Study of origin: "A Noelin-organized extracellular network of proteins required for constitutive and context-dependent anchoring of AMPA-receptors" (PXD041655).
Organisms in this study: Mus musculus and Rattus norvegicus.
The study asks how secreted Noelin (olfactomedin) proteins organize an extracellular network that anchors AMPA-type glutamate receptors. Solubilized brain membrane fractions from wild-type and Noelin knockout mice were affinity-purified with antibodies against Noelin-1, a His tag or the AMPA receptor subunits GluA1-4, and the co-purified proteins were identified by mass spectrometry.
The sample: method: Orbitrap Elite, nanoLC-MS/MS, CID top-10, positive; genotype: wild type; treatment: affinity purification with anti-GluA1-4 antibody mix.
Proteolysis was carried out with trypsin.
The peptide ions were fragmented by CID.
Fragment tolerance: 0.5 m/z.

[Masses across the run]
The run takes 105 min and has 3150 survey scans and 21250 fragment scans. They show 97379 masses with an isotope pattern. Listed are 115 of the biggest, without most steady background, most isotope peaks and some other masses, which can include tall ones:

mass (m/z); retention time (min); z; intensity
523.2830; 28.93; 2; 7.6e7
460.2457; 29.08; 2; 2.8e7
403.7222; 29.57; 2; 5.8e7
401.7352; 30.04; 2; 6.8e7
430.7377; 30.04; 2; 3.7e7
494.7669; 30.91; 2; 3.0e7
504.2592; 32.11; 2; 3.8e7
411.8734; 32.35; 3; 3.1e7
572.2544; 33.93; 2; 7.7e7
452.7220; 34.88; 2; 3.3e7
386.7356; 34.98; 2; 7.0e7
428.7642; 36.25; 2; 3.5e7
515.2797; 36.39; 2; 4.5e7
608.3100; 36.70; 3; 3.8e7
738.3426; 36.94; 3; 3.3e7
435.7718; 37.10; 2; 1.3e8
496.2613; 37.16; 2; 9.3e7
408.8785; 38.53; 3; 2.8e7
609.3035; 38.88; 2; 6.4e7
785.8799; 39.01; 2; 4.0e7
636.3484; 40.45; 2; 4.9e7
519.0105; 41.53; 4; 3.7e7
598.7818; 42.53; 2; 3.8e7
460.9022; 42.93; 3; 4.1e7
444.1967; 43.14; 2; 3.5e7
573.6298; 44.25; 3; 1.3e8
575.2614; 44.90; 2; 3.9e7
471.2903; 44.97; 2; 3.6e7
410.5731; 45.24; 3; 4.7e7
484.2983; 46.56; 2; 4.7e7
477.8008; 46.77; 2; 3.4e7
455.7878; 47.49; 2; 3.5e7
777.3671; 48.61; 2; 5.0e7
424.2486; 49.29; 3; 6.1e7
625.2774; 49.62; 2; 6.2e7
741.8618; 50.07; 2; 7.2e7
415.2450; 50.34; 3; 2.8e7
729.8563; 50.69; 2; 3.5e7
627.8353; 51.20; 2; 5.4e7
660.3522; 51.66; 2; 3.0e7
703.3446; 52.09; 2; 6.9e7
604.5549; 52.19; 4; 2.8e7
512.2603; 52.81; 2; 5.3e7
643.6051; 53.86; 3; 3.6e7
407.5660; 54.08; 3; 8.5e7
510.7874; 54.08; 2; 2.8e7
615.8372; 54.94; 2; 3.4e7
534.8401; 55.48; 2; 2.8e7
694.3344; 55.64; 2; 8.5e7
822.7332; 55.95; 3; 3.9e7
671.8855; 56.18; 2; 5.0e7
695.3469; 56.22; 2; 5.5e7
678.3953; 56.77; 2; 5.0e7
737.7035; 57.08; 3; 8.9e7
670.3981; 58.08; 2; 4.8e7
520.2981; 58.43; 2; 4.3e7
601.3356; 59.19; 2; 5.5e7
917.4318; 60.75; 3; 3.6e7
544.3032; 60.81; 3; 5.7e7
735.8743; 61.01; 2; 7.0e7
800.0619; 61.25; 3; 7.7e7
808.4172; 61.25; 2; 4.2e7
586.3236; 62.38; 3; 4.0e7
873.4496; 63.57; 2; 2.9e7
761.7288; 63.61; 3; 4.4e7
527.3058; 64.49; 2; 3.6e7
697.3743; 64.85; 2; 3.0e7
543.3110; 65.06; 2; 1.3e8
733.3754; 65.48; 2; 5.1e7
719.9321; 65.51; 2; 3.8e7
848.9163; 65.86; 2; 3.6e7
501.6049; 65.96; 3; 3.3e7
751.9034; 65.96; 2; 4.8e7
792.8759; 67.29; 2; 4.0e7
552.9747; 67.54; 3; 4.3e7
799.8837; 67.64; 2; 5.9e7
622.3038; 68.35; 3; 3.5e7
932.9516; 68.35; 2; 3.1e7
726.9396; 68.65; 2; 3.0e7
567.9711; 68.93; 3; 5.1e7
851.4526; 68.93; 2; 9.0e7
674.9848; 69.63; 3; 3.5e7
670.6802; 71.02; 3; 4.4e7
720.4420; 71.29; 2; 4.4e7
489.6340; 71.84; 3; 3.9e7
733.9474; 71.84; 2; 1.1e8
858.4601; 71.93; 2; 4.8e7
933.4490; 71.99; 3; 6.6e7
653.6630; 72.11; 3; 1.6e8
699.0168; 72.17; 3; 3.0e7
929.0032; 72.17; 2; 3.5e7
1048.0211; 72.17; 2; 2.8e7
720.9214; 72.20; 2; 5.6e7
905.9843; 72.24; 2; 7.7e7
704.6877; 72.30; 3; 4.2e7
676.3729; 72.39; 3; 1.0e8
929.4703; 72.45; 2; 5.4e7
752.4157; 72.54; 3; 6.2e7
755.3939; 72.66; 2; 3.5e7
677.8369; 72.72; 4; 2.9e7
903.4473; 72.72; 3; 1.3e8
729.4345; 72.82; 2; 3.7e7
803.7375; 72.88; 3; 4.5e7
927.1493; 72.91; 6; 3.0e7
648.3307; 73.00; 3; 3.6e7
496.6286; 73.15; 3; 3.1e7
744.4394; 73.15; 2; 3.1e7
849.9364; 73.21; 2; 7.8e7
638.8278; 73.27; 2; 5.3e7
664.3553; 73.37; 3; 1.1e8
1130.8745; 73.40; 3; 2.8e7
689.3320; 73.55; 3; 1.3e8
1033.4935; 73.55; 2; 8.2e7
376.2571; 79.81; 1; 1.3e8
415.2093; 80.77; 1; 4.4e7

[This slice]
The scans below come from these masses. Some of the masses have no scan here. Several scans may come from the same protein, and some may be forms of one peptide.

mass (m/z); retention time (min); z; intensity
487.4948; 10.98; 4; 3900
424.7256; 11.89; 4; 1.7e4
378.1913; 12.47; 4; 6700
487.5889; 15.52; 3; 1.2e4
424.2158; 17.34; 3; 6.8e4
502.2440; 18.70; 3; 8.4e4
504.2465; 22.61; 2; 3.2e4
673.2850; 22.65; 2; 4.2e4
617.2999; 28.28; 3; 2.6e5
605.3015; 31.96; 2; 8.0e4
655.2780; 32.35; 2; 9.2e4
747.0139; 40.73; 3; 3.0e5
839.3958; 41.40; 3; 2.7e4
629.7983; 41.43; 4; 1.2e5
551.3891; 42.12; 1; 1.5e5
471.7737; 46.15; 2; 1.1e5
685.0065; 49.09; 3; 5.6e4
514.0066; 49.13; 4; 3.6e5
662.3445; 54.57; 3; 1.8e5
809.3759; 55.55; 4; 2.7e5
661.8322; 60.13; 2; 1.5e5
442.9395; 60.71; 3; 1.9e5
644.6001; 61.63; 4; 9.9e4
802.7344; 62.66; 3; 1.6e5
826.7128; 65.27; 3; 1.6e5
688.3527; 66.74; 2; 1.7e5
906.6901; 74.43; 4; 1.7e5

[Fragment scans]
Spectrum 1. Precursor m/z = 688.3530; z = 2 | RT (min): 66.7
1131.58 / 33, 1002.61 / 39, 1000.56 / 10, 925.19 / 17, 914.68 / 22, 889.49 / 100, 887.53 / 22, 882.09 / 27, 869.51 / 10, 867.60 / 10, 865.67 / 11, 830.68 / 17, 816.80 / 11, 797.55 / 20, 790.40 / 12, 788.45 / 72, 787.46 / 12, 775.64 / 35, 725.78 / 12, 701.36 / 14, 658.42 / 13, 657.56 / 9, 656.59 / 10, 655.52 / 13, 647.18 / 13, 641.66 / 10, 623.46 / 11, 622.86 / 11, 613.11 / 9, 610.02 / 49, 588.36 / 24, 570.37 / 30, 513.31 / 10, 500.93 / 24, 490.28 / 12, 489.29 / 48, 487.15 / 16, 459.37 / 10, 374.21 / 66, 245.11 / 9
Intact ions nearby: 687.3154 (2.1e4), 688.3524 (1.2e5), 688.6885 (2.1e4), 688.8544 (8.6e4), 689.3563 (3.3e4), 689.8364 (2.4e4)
Peak identities: 245.11 [b2] | 374.21 [y3 or b3] | 459.37 [a4] | 487.15 [b4] | 489.29 [y4] | 490.28 [y4 isotope] | 570.37 [b5-H2O] | 588.36 [b5] | 622.86 [y10++] | 701.36 [b6] | 788.45 [y6] | 869.51 [b7-H2O] | 887.53 [b7] | 889.49 [y7] | 1002.61 [y8] | 1131.58 [y9]
Possible peptides:
1. MLEITLWDQAR: 99%
From: Regulating synaptic membrane exocytosis protein 2 (Rims2, Q9EQZ7)

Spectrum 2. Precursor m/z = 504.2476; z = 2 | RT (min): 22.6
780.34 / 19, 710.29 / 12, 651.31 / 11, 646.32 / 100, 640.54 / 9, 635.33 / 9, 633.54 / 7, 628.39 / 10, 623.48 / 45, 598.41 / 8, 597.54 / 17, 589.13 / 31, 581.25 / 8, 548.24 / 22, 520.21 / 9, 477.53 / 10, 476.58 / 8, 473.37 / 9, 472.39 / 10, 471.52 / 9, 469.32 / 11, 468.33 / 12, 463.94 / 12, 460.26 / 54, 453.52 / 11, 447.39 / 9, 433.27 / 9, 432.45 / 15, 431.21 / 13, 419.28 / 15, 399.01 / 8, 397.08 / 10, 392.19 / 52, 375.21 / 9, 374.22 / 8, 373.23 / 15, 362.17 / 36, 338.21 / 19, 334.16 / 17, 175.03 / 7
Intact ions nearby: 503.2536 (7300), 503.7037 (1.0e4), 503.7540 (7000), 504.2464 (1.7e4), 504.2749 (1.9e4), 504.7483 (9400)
Peak identities: 175.03 [y1] | 334.16 [a3] | 362.17 [b3] | 373.23 [y3] | 392.19 [y7++] | 419.28 [b4] | 460.26 [y4] | 520.21 [a5] | 548.24 [b5] | 589.13 [y5] | 635.33 [b6] | 646.32 [y6]
Possible peptides:
1. [-17.0265]-QLHGESPTR: 99%
From: Regulating synaptic membrane exocytosis protein 2 (Rims2, Q9EQZ7)

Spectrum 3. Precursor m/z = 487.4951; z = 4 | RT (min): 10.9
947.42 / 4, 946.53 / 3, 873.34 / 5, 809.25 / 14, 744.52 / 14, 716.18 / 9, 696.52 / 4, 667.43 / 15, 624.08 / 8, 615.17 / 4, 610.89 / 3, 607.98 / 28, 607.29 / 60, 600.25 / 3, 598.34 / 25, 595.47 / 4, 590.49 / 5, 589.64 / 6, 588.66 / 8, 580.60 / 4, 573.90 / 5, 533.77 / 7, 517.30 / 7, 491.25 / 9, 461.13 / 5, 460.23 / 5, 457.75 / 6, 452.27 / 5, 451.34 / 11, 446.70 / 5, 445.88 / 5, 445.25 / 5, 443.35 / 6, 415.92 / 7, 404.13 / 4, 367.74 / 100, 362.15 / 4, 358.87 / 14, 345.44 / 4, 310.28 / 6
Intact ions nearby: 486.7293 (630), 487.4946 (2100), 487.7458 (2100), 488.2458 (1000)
Peak identities: 358.87 [y9+++ or y6-H2O++] | 362.15 [y3] | 367.74 [y6++] | 460.23 [b4] | 491.25 [y4] | 517.30 [b5] | 588.66 [y10++] | 598.34 [b12-H2O++] | 607.29 [b12++ or y17+++] | 624.08 [y11++] | 667.43 [y12++] | 716.18 [y13++] | 744.52 [y14++] | 809.25 [y15++] | 873.34 [b9] | 946.53 [y8]
Possible peptides:
1. KTTEGPSATKPDDKEQSK: 99%
From: Microtubule-associated protein 6 (Map6, Q7TSJ2)

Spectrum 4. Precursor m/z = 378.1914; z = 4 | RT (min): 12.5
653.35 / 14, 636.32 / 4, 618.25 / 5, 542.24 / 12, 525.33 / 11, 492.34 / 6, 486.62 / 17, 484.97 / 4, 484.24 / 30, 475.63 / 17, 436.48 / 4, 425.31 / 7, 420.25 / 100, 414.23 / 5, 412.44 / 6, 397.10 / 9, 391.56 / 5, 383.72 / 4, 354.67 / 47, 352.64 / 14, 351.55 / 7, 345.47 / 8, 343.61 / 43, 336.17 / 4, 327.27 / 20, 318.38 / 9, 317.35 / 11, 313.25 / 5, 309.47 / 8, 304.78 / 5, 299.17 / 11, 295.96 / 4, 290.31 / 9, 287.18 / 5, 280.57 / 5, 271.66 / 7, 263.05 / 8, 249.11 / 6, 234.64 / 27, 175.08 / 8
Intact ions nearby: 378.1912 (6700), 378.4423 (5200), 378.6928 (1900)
Peak identities: 175.08 [y1] | 234.64 [y3++] | 299.17 [y4++] | 313.25 [y2-H2O] | 327.27 [b5-H2O++] | 336.17 [b5++] | 354.67 [y5-H2O++] | 397.10 [b3-H2O] | 420.25 [y6++] | 484.24 [y7++] | 525.33 [b4-H2O] | 653.35 [b5-H2O]
Possible peptides:
1. EREQQIEEHRR: 80%
From: Drebrin (Dbn1, Q9QXS6), if the peptide is right

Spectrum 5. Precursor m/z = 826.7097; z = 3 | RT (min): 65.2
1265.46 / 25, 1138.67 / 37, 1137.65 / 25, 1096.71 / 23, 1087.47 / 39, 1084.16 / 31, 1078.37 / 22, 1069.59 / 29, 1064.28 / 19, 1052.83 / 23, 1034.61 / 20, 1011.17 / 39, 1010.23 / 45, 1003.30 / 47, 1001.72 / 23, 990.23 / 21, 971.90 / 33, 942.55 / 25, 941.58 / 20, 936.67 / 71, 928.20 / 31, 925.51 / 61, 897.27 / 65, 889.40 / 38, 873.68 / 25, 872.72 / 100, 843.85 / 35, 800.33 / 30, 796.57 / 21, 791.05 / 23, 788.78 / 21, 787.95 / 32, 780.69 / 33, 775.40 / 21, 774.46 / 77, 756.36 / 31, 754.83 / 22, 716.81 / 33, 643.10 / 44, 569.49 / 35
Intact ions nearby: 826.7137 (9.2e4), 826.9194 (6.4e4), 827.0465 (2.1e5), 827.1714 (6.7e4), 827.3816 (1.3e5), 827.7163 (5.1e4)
Peak identities: none
Possible peptides: not identified

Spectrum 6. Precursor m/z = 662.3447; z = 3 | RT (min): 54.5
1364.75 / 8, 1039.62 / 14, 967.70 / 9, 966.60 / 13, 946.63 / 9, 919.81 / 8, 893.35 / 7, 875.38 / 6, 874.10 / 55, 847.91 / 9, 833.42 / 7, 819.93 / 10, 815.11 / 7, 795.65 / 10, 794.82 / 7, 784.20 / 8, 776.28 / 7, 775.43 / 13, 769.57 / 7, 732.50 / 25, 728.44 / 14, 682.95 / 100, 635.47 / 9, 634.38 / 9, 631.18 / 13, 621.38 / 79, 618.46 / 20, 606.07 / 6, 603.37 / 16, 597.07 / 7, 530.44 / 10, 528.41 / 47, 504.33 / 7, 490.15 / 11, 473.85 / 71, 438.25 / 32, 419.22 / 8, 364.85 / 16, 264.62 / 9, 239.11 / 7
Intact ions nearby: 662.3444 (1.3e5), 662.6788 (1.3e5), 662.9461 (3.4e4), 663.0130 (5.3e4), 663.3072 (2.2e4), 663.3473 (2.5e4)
Peak identities: 239.11 [b2] | 264.62 [y4++] | 364.85 [y6++] | 438.25 [y7++] | 473.85 [y8++] | 504.33 [b5-H2O] | 528.41 [y4] | 530.44 [y9++] | 597.07 [y10-H2O++] | 603.37 [b6-H2O] | 606.07 [y10++] | 621.38 [b6] | 634.38 [y11++] | 682.95 [y12++] | 728.44 [y6] | 732.50 [y13++] | 775.43 [b8] | 776.28 [b8 isotope] | 874.10 [y16++] | 919.81 [b17++] | 946.63 [y8] | 1039.62 [b10] | 1364.75 [y12]
Possible peptides:
1. THPSVVPGC[+47.9847]IAFSLPQRK: 90%
From: Vesicle-fusing ATPase (Nsf, P46460)

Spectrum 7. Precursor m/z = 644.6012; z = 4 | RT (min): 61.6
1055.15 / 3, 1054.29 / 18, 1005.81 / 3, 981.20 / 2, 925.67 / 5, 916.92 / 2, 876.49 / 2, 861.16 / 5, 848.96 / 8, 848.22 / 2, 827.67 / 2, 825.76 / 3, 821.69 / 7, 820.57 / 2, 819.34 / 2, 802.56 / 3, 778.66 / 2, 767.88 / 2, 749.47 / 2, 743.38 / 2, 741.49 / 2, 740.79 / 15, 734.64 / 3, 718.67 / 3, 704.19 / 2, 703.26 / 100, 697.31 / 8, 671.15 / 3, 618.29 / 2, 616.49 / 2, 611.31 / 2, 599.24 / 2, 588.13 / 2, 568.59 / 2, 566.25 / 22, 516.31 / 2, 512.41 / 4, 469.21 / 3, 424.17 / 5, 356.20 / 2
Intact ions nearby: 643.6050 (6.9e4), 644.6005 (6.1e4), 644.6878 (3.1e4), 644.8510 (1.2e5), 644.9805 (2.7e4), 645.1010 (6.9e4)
Peak identities: 469.21 [b5] | 566.25 [b6] | 703.26 [y18+++] | 718.67 [y12++] | 740.79 [y19+++] | 767.88 [y13++] | 825.76 [y14++] | 861.16 [y15++] | 925.67 [y16++] | 1005.81 [y17++] | 1054.29 [y18++]
Possible peptides:
1. LGANLPC[+57.0215]EADVHTLILDKNQIIK: 99%
From: Centrosomal protein of 97 kDa (Cep97, Q9CZ62)

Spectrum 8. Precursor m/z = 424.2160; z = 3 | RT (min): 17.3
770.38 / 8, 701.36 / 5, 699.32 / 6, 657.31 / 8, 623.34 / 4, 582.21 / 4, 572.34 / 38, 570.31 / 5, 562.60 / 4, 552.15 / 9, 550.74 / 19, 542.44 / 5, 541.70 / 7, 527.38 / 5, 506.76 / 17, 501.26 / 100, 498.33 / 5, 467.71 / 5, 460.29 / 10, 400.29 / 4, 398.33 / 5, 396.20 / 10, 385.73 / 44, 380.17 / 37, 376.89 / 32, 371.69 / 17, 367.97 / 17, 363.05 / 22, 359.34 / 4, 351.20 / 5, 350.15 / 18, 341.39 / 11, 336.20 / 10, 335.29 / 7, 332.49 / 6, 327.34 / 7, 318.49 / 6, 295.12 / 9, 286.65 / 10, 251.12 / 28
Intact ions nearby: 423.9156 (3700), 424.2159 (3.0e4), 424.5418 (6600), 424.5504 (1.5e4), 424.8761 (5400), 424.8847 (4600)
Peak identities: 251.12 [y4++] | 286.65 [y5++] | 327.34 [b3] | 341.39 [b6-H2O++] | 350.15 [b6++] | 376.89 [b7-H2O++] | 385.73 [b7++] | 498.33 [b9++] | 501.26 [y4] | 550.74 [y9++] | 570.31 [b5] | 572.34 [y5] | 699.32 [b6] | 701.36 [y6] | 770.38 [b7]
Possible peptides:
1. GLRNEEAPQEK: 99%
From: Regulating synaptic membrane exocytosis protein 2 (Rims2, Q9EQZ7)

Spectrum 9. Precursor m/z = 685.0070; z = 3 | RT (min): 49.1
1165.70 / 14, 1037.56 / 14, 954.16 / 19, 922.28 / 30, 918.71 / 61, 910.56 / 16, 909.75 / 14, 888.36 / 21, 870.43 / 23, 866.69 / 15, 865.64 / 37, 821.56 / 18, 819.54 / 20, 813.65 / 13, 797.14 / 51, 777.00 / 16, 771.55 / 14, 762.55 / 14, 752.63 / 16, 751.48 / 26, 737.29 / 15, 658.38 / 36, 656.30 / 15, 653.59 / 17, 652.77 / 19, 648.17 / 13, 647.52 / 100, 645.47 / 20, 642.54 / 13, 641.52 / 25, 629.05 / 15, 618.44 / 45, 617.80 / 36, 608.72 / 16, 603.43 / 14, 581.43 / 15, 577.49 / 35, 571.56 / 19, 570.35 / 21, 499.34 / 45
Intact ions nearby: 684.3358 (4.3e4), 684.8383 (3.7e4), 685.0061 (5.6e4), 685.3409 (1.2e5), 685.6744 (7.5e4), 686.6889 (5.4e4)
Peak identities: 577.49 [y15+++] | 581.43 [y5] | 617.80 [y11++] | 647.52 [y17+++] | 737.29 [b13++] | 751.48 [y7] | 752.63 [y7 isotope] | 771.55 [b14-H2O++] | 797.14 [y14++] | 819.54 [b7] | 865.64 [y15++] | 870.43 [y8-H2O] | 888.36 [y8] | 918.71 [b16++] | 922.28 [y16++] | 954.16 [b17++] | 1037.56 [b9] | 1165.70 [b10]
Possible peptides:
1. IPLHNEDAFQHGISFEAK: 99%
From: Carboxyl-terminal PDZ ligand of neuronal nitric oxide synthase protein (Nos1ap, Q9D3A8)

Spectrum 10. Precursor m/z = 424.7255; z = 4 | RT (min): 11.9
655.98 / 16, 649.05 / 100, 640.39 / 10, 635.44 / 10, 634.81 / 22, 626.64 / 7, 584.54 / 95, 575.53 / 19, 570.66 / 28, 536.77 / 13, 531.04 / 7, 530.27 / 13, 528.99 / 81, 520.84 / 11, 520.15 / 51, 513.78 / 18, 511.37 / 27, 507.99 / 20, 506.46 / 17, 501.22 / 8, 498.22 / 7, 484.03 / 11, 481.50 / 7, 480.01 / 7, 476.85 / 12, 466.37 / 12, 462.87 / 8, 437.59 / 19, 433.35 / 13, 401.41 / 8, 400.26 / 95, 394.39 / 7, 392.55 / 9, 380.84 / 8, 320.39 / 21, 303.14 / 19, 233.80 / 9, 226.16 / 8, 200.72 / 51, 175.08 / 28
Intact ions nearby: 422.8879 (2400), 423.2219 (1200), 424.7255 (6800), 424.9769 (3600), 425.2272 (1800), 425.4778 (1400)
Peak identities: 175.08 [y1] | 200.72 [y3++] | 303.14 [y2] | 320.39 [b6++] | 400.26 [y3] | 401.41 [y3 isotope] | 433.35 [b8++] | 476.85 [b9++] | 511.37 [b10-H2O++ or y4-H2O] | 520.15 [b10++] | 528.99 [y9++ or y4] | 584.54 [b11++] | 649.05 [b12++] | 655.98 [y11++]
Possible peptides:
1. ASARPRPESSQEPKR: 99%
From: Protein bassoon (Bsn, O88737)

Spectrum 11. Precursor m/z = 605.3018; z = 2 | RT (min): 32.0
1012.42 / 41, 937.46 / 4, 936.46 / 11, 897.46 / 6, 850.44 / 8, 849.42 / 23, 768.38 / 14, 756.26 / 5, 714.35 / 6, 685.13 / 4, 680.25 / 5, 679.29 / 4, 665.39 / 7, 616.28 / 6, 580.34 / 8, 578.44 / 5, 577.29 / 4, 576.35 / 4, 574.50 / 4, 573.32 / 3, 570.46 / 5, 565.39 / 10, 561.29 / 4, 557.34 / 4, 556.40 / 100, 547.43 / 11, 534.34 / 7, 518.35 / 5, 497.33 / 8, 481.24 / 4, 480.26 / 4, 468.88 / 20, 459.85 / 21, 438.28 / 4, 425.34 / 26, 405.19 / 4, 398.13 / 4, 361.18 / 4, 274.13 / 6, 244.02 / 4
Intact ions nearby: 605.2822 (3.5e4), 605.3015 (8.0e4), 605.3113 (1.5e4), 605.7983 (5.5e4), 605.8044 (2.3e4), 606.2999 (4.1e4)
Peak identities: 274.13 [b2] | 361.18 [b3] | 425.34 [y8++] | 459.85 [y9-H2O++] | 468.88 [y9++] | 480.26 [y4-NH3] | 497.33 [y4] | 576.35 [y5-H2O] | 616.28 [b6] | 665.39 [y6] | 849.42 [y8] | 850.44 [y8 isotope] | 936.46 [y9] | 937.46 [y9 isotope]
Possible peptides:
1. SWSPSAPPPQR: 99%
From: Regulating synaptic membrane exocytosis protein 2 (Rims2, Q9EQZ7)

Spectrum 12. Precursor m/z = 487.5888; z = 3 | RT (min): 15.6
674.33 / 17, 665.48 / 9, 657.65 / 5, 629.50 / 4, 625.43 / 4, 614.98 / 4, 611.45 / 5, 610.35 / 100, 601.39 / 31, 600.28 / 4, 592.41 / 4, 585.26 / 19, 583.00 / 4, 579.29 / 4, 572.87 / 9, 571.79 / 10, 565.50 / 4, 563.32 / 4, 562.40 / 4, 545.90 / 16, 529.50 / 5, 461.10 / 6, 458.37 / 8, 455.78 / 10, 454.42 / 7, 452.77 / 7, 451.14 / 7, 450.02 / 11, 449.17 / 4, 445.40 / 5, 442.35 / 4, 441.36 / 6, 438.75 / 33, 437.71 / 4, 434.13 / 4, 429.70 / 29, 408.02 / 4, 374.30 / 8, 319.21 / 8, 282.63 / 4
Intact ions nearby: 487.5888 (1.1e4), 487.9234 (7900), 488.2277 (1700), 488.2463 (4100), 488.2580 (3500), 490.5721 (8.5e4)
Peak identities: 319.21 [y3] | 374.30 [y7++] | 429.70 [y8-H2O++] | 434.13 [y4] | 438.75 [y8++] | 450.02 [y12+++ or b8++] | 545.90 [y10++] | 562.40 [y5] | 571.79 [b10++] | 585.26 [b5] | 601.39 [y11-H2O++] | 610.35 [y11++] | 665.48 [y12-H2O++] | 674.33 [y12++]
Possible peptides:
1. LKEVDEGQKDTAK: 99%
From: 480-kDa ankyrinG (Ank3, W6PPR4)

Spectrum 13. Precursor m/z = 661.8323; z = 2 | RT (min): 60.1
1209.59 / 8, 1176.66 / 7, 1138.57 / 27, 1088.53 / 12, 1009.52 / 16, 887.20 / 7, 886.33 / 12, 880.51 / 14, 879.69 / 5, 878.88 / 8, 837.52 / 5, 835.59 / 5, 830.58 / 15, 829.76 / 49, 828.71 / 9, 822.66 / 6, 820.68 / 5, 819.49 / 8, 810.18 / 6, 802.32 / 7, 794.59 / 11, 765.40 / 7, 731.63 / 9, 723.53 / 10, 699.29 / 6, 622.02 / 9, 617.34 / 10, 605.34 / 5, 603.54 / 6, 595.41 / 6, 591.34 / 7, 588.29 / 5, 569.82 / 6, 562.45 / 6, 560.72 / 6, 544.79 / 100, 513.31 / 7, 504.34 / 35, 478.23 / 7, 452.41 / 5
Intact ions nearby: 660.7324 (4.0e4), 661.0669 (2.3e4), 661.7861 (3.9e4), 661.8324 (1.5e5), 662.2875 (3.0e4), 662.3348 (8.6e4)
Peak identities: 504.34 [y4] | 569.82 [y9++] | 605.34 [y10++] | 765.40 [y6] | 802.32 [b7-NH3] | 819.49 [b7] | 820.68 [b7 isotope] | 880.51 [y7] | 1009.52 [y8] | 1138.57 [y9] | 1176.66 [b10] | 1209.59 [y10]
Possible peptides:
1. IAEES[+27.9949]NFPFIK: 90%
From: Vesicle-fusing ATPase (Nsf, P46460)

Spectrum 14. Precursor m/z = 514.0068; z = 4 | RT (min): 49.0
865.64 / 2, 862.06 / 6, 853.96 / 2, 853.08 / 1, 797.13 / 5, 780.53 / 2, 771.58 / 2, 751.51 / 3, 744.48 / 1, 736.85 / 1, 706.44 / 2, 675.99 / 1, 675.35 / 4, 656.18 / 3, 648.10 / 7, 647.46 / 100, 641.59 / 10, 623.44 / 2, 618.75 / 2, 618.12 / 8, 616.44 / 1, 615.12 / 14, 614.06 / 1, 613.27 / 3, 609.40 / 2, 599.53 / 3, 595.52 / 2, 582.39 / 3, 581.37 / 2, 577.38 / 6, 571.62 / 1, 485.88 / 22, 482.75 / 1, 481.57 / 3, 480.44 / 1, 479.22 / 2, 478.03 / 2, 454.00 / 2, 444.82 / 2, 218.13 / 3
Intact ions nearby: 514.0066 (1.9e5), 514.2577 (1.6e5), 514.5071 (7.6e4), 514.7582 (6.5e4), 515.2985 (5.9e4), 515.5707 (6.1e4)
The same neutral mass as scan 9, in a different charge state and at about the same time. The peaks in common include scan 9's y7, y11++, y14++, y15++ and y17+++.
Peak identities: 218.13 [y2] | 485.88 [b13-H2O+++] | 582.39 [y10++] | 615.12 [y16+++] | 618.12 [y11++] | 641.59 [y17-H2O+++] | 647.46 [y17+++] | 675.35 [y12++] | 751.51 [y7] | 780.53 [b14++] | 797.13 [y14++] | 865.64 [y15++]
Possible peptides:
1. IPLHNEDAFQHGISFEAK: 99%
From: Carboxyl-terminal PDZ ligand of neuronal nitric oxide synthase protein (Nos1ap, Q9D3A8)

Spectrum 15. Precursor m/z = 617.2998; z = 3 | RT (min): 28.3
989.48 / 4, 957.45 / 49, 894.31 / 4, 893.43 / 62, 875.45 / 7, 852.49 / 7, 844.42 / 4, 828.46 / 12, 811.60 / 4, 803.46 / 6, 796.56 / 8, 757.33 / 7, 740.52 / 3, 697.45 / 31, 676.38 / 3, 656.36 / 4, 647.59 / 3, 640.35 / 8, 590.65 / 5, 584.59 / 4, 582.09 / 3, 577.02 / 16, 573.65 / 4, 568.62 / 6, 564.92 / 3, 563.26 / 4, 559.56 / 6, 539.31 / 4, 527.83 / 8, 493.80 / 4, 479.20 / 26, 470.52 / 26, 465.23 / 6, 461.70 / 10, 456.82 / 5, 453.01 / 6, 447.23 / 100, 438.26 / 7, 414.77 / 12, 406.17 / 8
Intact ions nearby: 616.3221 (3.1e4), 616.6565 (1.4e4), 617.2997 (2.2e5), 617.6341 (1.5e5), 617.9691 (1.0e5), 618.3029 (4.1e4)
Peak identities: 414.77 [b7++] | 438.26 [y3] | 447.23 [y8++] | 470.52 [b8-H2O++] | 479.20 [b8++] | 527.83 [b9++] | 539.31 [y4] | 577.02 [b10++] | 640.35 [y5] | 656.36 [b12++] | 697.45 [y6] | 757.33 [b6] | 796.56 [y7] | 828.46 [b7] | 852.49 [b15++] | 875.45 [y8-H2O] | 893.43 [y8] | 894.31 [y8 isotope] | 957.45 [b8]
Possible peptides:
1. LREDENAEPVGTTYQK: 99%
From: Drebrin (Dbn1, Q9QXS6)

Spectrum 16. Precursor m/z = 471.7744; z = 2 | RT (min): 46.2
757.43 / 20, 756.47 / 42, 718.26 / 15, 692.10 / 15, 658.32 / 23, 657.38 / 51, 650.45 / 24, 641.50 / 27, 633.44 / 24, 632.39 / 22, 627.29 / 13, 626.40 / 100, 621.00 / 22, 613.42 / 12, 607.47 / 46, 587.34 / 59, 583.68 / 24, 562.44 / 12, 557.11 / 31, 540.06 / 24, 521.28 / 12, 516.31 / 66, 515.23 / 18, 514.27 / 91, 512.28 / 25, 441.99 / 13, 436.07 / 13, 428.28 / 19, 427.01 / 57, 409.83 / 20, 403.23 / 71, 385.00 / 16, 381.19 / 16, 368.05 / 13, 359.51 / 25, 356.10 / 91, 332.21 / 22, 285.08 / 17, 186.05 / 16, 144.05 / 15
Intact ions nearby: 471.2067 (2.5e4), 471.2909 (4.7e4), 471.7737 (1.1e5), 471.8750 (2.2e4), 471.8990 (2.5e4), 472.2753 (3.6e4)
Peak identities: 332.21 [y3] | 356.10 [b3] | 403.23 [y4] | 427.01 [b4] | 512.28 [a5] | 516.31 [y5] | 587.34 [y6] | 718.26 [y7]
Possible peptides:
1. [-17.0265]-QLMALAGKK: 99%
From: Microtubule-associated protein (Map4, E9PZ43)

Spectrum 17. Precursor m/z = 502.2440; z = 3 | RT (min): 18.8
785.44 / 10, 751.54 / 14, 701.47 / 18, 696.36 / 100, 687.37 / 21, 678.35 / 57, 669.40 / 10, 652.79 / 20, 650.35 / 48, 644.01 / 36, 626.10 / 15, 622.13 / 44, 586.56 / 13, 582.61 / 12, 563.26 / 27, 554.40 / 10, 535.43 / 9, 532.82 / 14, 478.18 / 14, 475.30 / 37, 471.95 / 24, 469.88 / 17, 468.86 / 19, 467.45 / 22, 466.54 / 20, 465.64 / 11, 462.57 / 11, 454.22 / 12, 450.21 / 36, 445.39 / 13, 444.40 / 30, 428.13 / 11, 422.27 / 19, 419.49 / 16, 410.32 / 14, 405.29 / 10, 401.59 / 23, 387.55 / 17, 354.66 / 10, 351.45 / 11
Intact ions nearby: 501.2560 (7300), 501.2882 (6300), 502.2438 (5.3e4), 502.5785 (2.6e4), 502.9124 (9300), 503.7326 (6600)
Peak identities: 428.13 [b9++] | 450.21 [y4] | 471.95 [b10++] | 563.26 [y5] | 650.35 [y6] | 652.79 [y13++] | 696.36 [y14++] | 751.54 [y7]
Possible peptides:
1. ISQHGGSSTSLS[+27.9949]STK: 35%
2. ISQHGGSSTSLSS[+27.9949]TK: 35%
3. ISQHGGSSTSLSST[+27.9949]K: 15%
4. ISQHGGSSTS[+27.9949]LSSTK: 5%
Too few site-determining ions to place the modification firmly.
From: Serine/threonine-protein kinase DCLK1 (Dclk1, Q9JLM8)

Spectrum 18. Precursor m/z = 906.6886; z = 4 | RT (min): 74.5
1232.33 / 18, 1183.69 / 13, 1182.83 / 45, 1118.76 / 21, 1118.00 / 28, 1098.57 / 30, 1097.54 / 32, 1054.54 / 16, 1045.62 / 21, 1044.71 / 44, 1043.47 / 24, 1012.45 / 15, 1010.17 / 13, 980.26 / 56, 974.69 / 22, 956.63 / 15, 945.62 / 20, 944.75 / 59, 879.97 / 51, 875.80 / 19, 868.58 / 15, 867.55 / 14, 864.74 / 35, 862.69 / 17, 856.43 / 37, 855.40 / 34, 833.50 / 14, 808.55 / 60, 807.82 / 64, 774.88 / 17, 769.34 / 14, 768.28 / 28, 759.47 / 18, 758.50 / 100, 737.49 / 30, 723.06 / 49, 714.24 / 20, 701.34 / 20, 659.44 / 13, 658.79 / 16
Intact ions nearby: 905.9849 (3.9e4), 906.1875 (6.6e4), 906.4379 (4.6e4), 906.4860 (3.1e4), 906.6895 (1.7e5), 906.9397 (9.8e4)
Peak identities: 658.79 [y11++] | 701.34 [b6] | 723.06 [y12++] | 758.50 [y13++] | 864.74 [y15++] | 944.75 [y16++] | 974.69 [y25+++] | 980.26 [y17++] | 1012.45 [y26+++] | 1044.71 [y18++] | 1097.54 [y28+++] | 1118.00 [y19++] | 1182.83 [y20++] | 1232.33 [y21++]
Possible peptides:
1. TMVQQIQENSVEFEAC[+57.0215]LVAQC[+57.0215]DALIDALNRR selected as M+2: 80%
2. TMVQQIQEN[+0.9840]SVEFEAC[+57.0215]LVAQC[+57.0215]DALIDALNRR selected as M+1: 10%
Deamidation and a 13C precursor both add about 1 Da.
From: E3 ubiquitin-protein ligase TRIM9 (Trim9, Q8C7M3)

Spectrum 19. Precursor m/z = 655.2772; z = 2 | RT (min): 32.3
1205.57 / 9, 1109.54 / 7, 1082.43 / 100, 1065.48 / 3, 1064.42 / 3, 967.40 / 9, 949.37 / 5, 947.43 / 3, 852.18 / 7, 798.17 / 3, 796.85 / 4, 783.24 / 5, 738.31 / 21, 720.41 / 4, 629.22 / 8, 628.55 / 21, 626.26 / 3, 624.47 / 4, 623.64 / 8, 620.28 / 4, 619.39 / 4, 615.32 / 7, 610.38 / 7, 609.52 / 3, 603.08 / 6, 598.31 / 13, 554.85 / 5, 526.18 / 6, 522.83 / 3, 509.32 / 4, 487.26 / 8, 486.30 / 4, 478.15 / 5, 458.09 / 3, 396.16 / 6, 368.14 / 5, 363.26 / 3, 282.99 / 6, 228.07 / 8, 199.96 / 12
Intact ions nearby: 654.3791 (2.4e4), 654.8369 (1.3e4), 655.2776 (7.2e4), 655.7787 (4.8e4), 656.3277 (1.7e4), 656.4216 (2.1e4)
Peak identities: 199.96 [a2] | 228.07 [b2] | 363.26 [y3] | 458.09 [b4] | 478.15 [y4] | 598.31 [y10++] | 720.41 [y6-H2O] | 738.31 [y6] | 947.43 [b8] | 949.37 [y8-H2O] | 967.40 [y8] | 1064.42 [y9-H2O] | 1082.43 [y9]
Possible peptides:
1. NIDS[+27.9949]NPYDTDK: 90%
From: Vesicle-fusing ATPase (Nsf, P46460)

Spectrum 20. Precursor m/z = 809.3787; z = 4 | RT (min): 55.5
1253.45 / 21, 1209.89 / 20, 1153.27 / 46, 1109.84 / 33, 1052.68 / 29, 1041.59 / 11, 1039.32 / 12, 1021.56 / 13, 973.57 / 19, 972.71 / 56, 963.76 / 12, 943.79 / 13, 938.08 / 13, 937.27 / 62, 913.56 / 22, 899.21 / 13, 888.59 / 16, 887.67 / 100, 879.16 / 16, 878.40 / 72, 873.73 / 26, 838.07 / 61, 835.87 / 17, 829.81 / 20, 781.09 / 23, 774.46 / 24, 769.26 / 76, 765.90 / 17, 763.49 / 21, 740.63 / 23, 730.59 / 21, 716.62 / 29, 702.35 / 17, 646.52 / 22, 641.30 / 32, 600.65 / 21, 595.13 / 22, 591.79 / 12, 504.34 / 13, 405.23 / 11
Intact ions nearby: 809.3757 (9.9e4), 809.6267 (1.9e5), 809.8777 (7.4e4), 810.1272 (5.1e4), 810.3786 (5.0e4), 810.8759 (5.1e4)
Peak identities: 405.23 [y3] | 504.34 [y4] | 595.13 [y10++] | 641.30 [y5] | 646.52 [b11++] | 702.35 [y18+++ or a6] | 716.62 [y12++] | 769.26 [y6 or y20+++] | 781.09 [b14++ or y13++] | 835.87 [y22+++] | 838.07 [y14++ or b15++] | 873.73 [y23+++] | 887.67 [y15++] | 913.56 [y8] | 937.27 [y16++] | 972.71 [y17++] | 1041.59 [y9] | 1052.68 [y18++] | 1109.84 [y19++] | 1153.27 [y20++] | 1209.89 [y21++] | 1253.45 [y22++]
Possible peptides:
1. C[+71.0371]PTDELSLSNC[+57.0215]AVVNEKDFQSGQHVMVR: 65%
From: Vesicle-fusing ATPase (Nsf, P46460), if the peptide is right

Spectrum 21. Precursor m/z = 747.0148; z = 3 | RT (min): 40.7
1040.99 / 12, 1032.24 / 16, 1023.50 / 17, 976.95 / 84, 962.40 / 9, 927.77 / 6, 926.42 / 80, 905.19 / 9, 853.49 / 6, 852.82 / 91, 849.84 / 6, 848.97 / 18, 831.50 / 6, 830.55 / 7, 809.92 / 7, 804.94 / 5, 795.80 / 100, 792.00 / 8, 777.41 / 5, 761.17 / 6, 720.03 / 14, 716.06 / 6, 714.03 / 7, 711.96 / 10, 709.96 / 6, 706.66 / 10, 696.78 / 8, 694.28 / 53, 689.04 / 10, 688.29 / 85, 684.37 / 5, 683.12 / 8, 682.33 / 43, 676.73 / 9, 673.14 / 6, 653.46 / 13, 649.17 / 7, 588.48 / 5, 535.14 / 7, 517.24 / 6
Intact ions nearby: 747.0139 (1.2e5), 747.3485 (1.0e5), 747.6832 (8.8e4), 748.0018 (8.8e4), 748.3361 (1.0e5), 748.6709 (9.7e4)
Peak identities: 517.24 [b5-H2O] | 535.14 [b5] | 649.17 [b6] | 653.46 [y11++] | 694.28 [y18+++] | 696.78 [y12++] | 795.80 [y14++] | 852.82 [y15++] | 926.42 [y16++] | 976.95 [y17++] | 1040.99 [y18++]
Possible peptides:
1. SAQTFNPTSSQN[+0.9840]THNLATYR: 55%
2. SAQTFNPTSSQ[+0.9840]NTHNLATYR: 30%
3. SAQTFNPTSSQNTHN[+0.9840]LATYR: 5%
Too few site-determining ions to place the modification firmly.
From: Isoform 3 of Glutamate receptor 4 (Gria4, P19493-3, Rattus norvegicus)

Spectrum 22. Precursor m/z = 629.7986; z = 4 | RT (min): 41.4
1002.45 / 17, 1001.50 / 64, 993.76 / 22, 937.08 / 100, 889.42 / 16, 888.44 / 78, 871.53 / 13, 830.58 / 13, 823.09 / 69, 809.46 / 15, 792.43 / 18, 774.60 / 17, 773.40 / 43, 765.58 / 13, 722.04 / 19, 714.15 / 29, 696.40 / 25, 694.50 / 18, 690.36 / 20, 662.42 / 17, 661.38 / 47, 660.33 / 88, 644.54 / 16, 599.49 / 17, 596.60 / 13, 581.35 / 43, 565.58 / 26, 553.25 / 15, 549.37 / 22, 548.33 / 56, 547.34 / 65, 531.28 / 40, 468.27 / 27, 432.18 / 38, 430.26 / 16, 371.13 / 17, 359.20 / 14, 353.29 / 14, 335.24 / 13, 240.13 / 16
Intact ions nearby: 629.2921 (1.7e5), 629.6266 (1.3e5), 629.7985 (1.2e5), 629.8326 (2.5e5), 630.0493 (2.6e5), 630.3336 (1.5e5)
Peak identities: 359.20 [y3] | 430.26 [y4] | 531.28 [y5] | 565.58 [y10++] | 581.35 [b17+++] | 644.54 [y6] | 694.50 [b14++] | 722.04 [y13-H2O++] | 765.58 [y14-H2O++] | 823.09 [b16++] | 871.53 [b17++] | 937.08 [b18++] | 993.76 [b19++] | 1001.50 [y9] | 1002.45 [y9 isotope]
Possible peptides:
1. DGGSHIDSTVSPHPQEPMLTASPR: 90%
From: Carboxyl-terminal PDZ ligand of neuronal nitric oxide synthase protein (Nos1ap, Q9D3A8)

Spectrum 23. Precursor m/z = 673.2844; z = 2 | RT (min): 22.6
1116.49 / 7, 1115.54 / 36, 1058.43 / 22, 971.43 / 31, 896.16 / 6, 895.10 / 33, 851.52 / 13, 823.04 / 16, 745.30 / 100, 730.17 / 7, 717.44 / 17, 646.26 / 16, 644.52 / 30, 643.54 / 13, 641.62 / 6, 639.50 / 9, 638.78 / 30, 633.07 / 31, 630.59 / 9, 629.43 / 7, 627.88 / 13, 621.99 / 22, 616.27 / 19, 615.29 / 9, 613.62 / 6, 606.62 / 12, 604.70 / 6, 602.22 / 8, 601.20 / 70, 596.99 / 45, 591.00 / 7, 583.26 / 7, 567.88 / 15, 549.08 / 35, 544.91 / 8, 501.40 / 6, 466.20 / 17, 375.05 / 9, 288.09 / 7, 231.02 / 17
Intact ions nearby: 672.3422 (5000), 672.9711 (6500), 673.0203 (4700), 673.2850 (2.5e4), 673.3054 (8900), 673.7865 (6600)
Peak identities: 231.02 [y2] | 288.09 [y3] | 375.05 [y4] | 583.26 [y6-H2O] | 601.20 [y6] | 602.22 [y6 isotope] | 616.27 [b5] | 730.17 [y7] | 745.30 [b6] | 971.43 [b8] | 1058.43 [b9] | 1115.54 [b10] | 1116.49 [b10 isotope]
Possible peptides:
1. LRDAC[+57.0215]EPESGPD: 99%
From: Protein bassoon (Bsn, O88737)

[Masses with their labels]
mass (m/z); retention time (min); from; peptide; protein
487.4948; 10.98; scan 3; KTTEGPSATKPDDKEQSK; Map6
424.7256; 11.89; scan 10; ASARPRPESSQEPKR; Bsn
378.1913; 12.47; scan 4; EREQQIEEHRR (uncertain); Dbn1, if the peptide is right
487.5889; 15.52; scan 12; LKEVDEGQKDTAK; Ank3
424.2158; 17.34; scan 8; GLRNEEAPQEK; Rims2
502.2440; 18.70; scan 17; ISQHGGSSTSLS[+27.9949]STK (site uncertain); Dclk1
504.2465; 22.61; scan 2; [-17.0265]-QLHGESPTR; Rims2
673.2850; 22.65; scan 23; LRDAC[+57.0215]EPESGPD; Bsn
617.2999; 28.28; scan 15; LREDENAEPVGTTYQK; Dbn1
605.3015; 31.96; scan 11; SWSPSAPPPQR; Rims2
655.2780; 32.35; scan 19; NIDS[+27.9949]NPYDTDK; Nsf
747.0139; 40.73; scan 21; SAQTFNPTSSQN[+0.9840]THNLATYR (site uncertain); Gria4
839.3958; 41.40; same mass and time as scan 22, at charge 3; DGGSHIDSTVSPHPQEPMLTASPR; Nos1ap
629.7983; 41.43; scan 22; DGGSHIDSTVSPHPQEPMLTASPR; Nos1ap
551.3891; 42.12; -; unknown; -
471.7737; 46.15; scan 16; [-17.0265]-QLMALAGKK; Map4
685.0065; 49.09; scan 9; IPLHNEDAFQHGISFEAK; Nos1ap
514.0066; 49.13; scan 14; IPLHNEDAFQHGISFEAK; Nos1ap
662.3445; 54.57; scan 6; THPSVVPGC[+47.9847]IAFSLPQRK; Nsf
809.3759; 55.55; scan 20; C[+71.0371]PTDELSLSNC[+57.0215]AVVNEKDFQSGQHVMVR (uncertain); Nsf, if the peptide is right
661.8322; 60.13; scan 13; IAEES[+27.9949]NFPFIK; Nsf
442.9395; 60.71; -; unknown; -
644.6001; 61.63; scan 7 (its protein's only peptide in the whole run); LGANLPC[+57.0215]EADVHTLILDKNQIIK; Cep97 (rests on one peptide)
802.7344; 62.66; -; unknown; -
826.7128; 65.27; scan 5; unknown; -
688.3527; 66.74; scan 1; MLEITLWDQAR; Rims2
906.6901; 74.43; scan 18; TMVQQIQENSVEFEAC[+57.0215]LVAQC[+57.0215]DALIDALNRR selected as M+2 (uncertain); Trim9

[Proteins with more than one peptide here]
- Scans 1, 2, 8 and 11: 4 peptides of Regulating synaptic membrane exocytosis protein 2 (Rims2, Q9EQZ7). These scans cover residues 209-219, 899-909, 960-968 and 1037-1047 of its 1530 residues.
- Scans 6, 13 and 19: 3 peptides of Vesicle-fusing ATPase (Nsf, P46460). These scans cover residues 51-68, 106-116 and 556-566 of its 744 residues. Scan 20 may belong here too.
- Scans 9, 14 and 22: 2 peptides of Carboxyl-terminal PDZ ligand of neuronal nitric oxide synthase protein (Nos1ap, Q9D3A8). These scans cover residues 18-35 and 241-264 of its 503 residues.
- Scans 10 and 23: 2 peptides of Protein bassoon (Bsn, O88737). These scans cover residues 891-905 and 2570-2581 of its 3942 residues.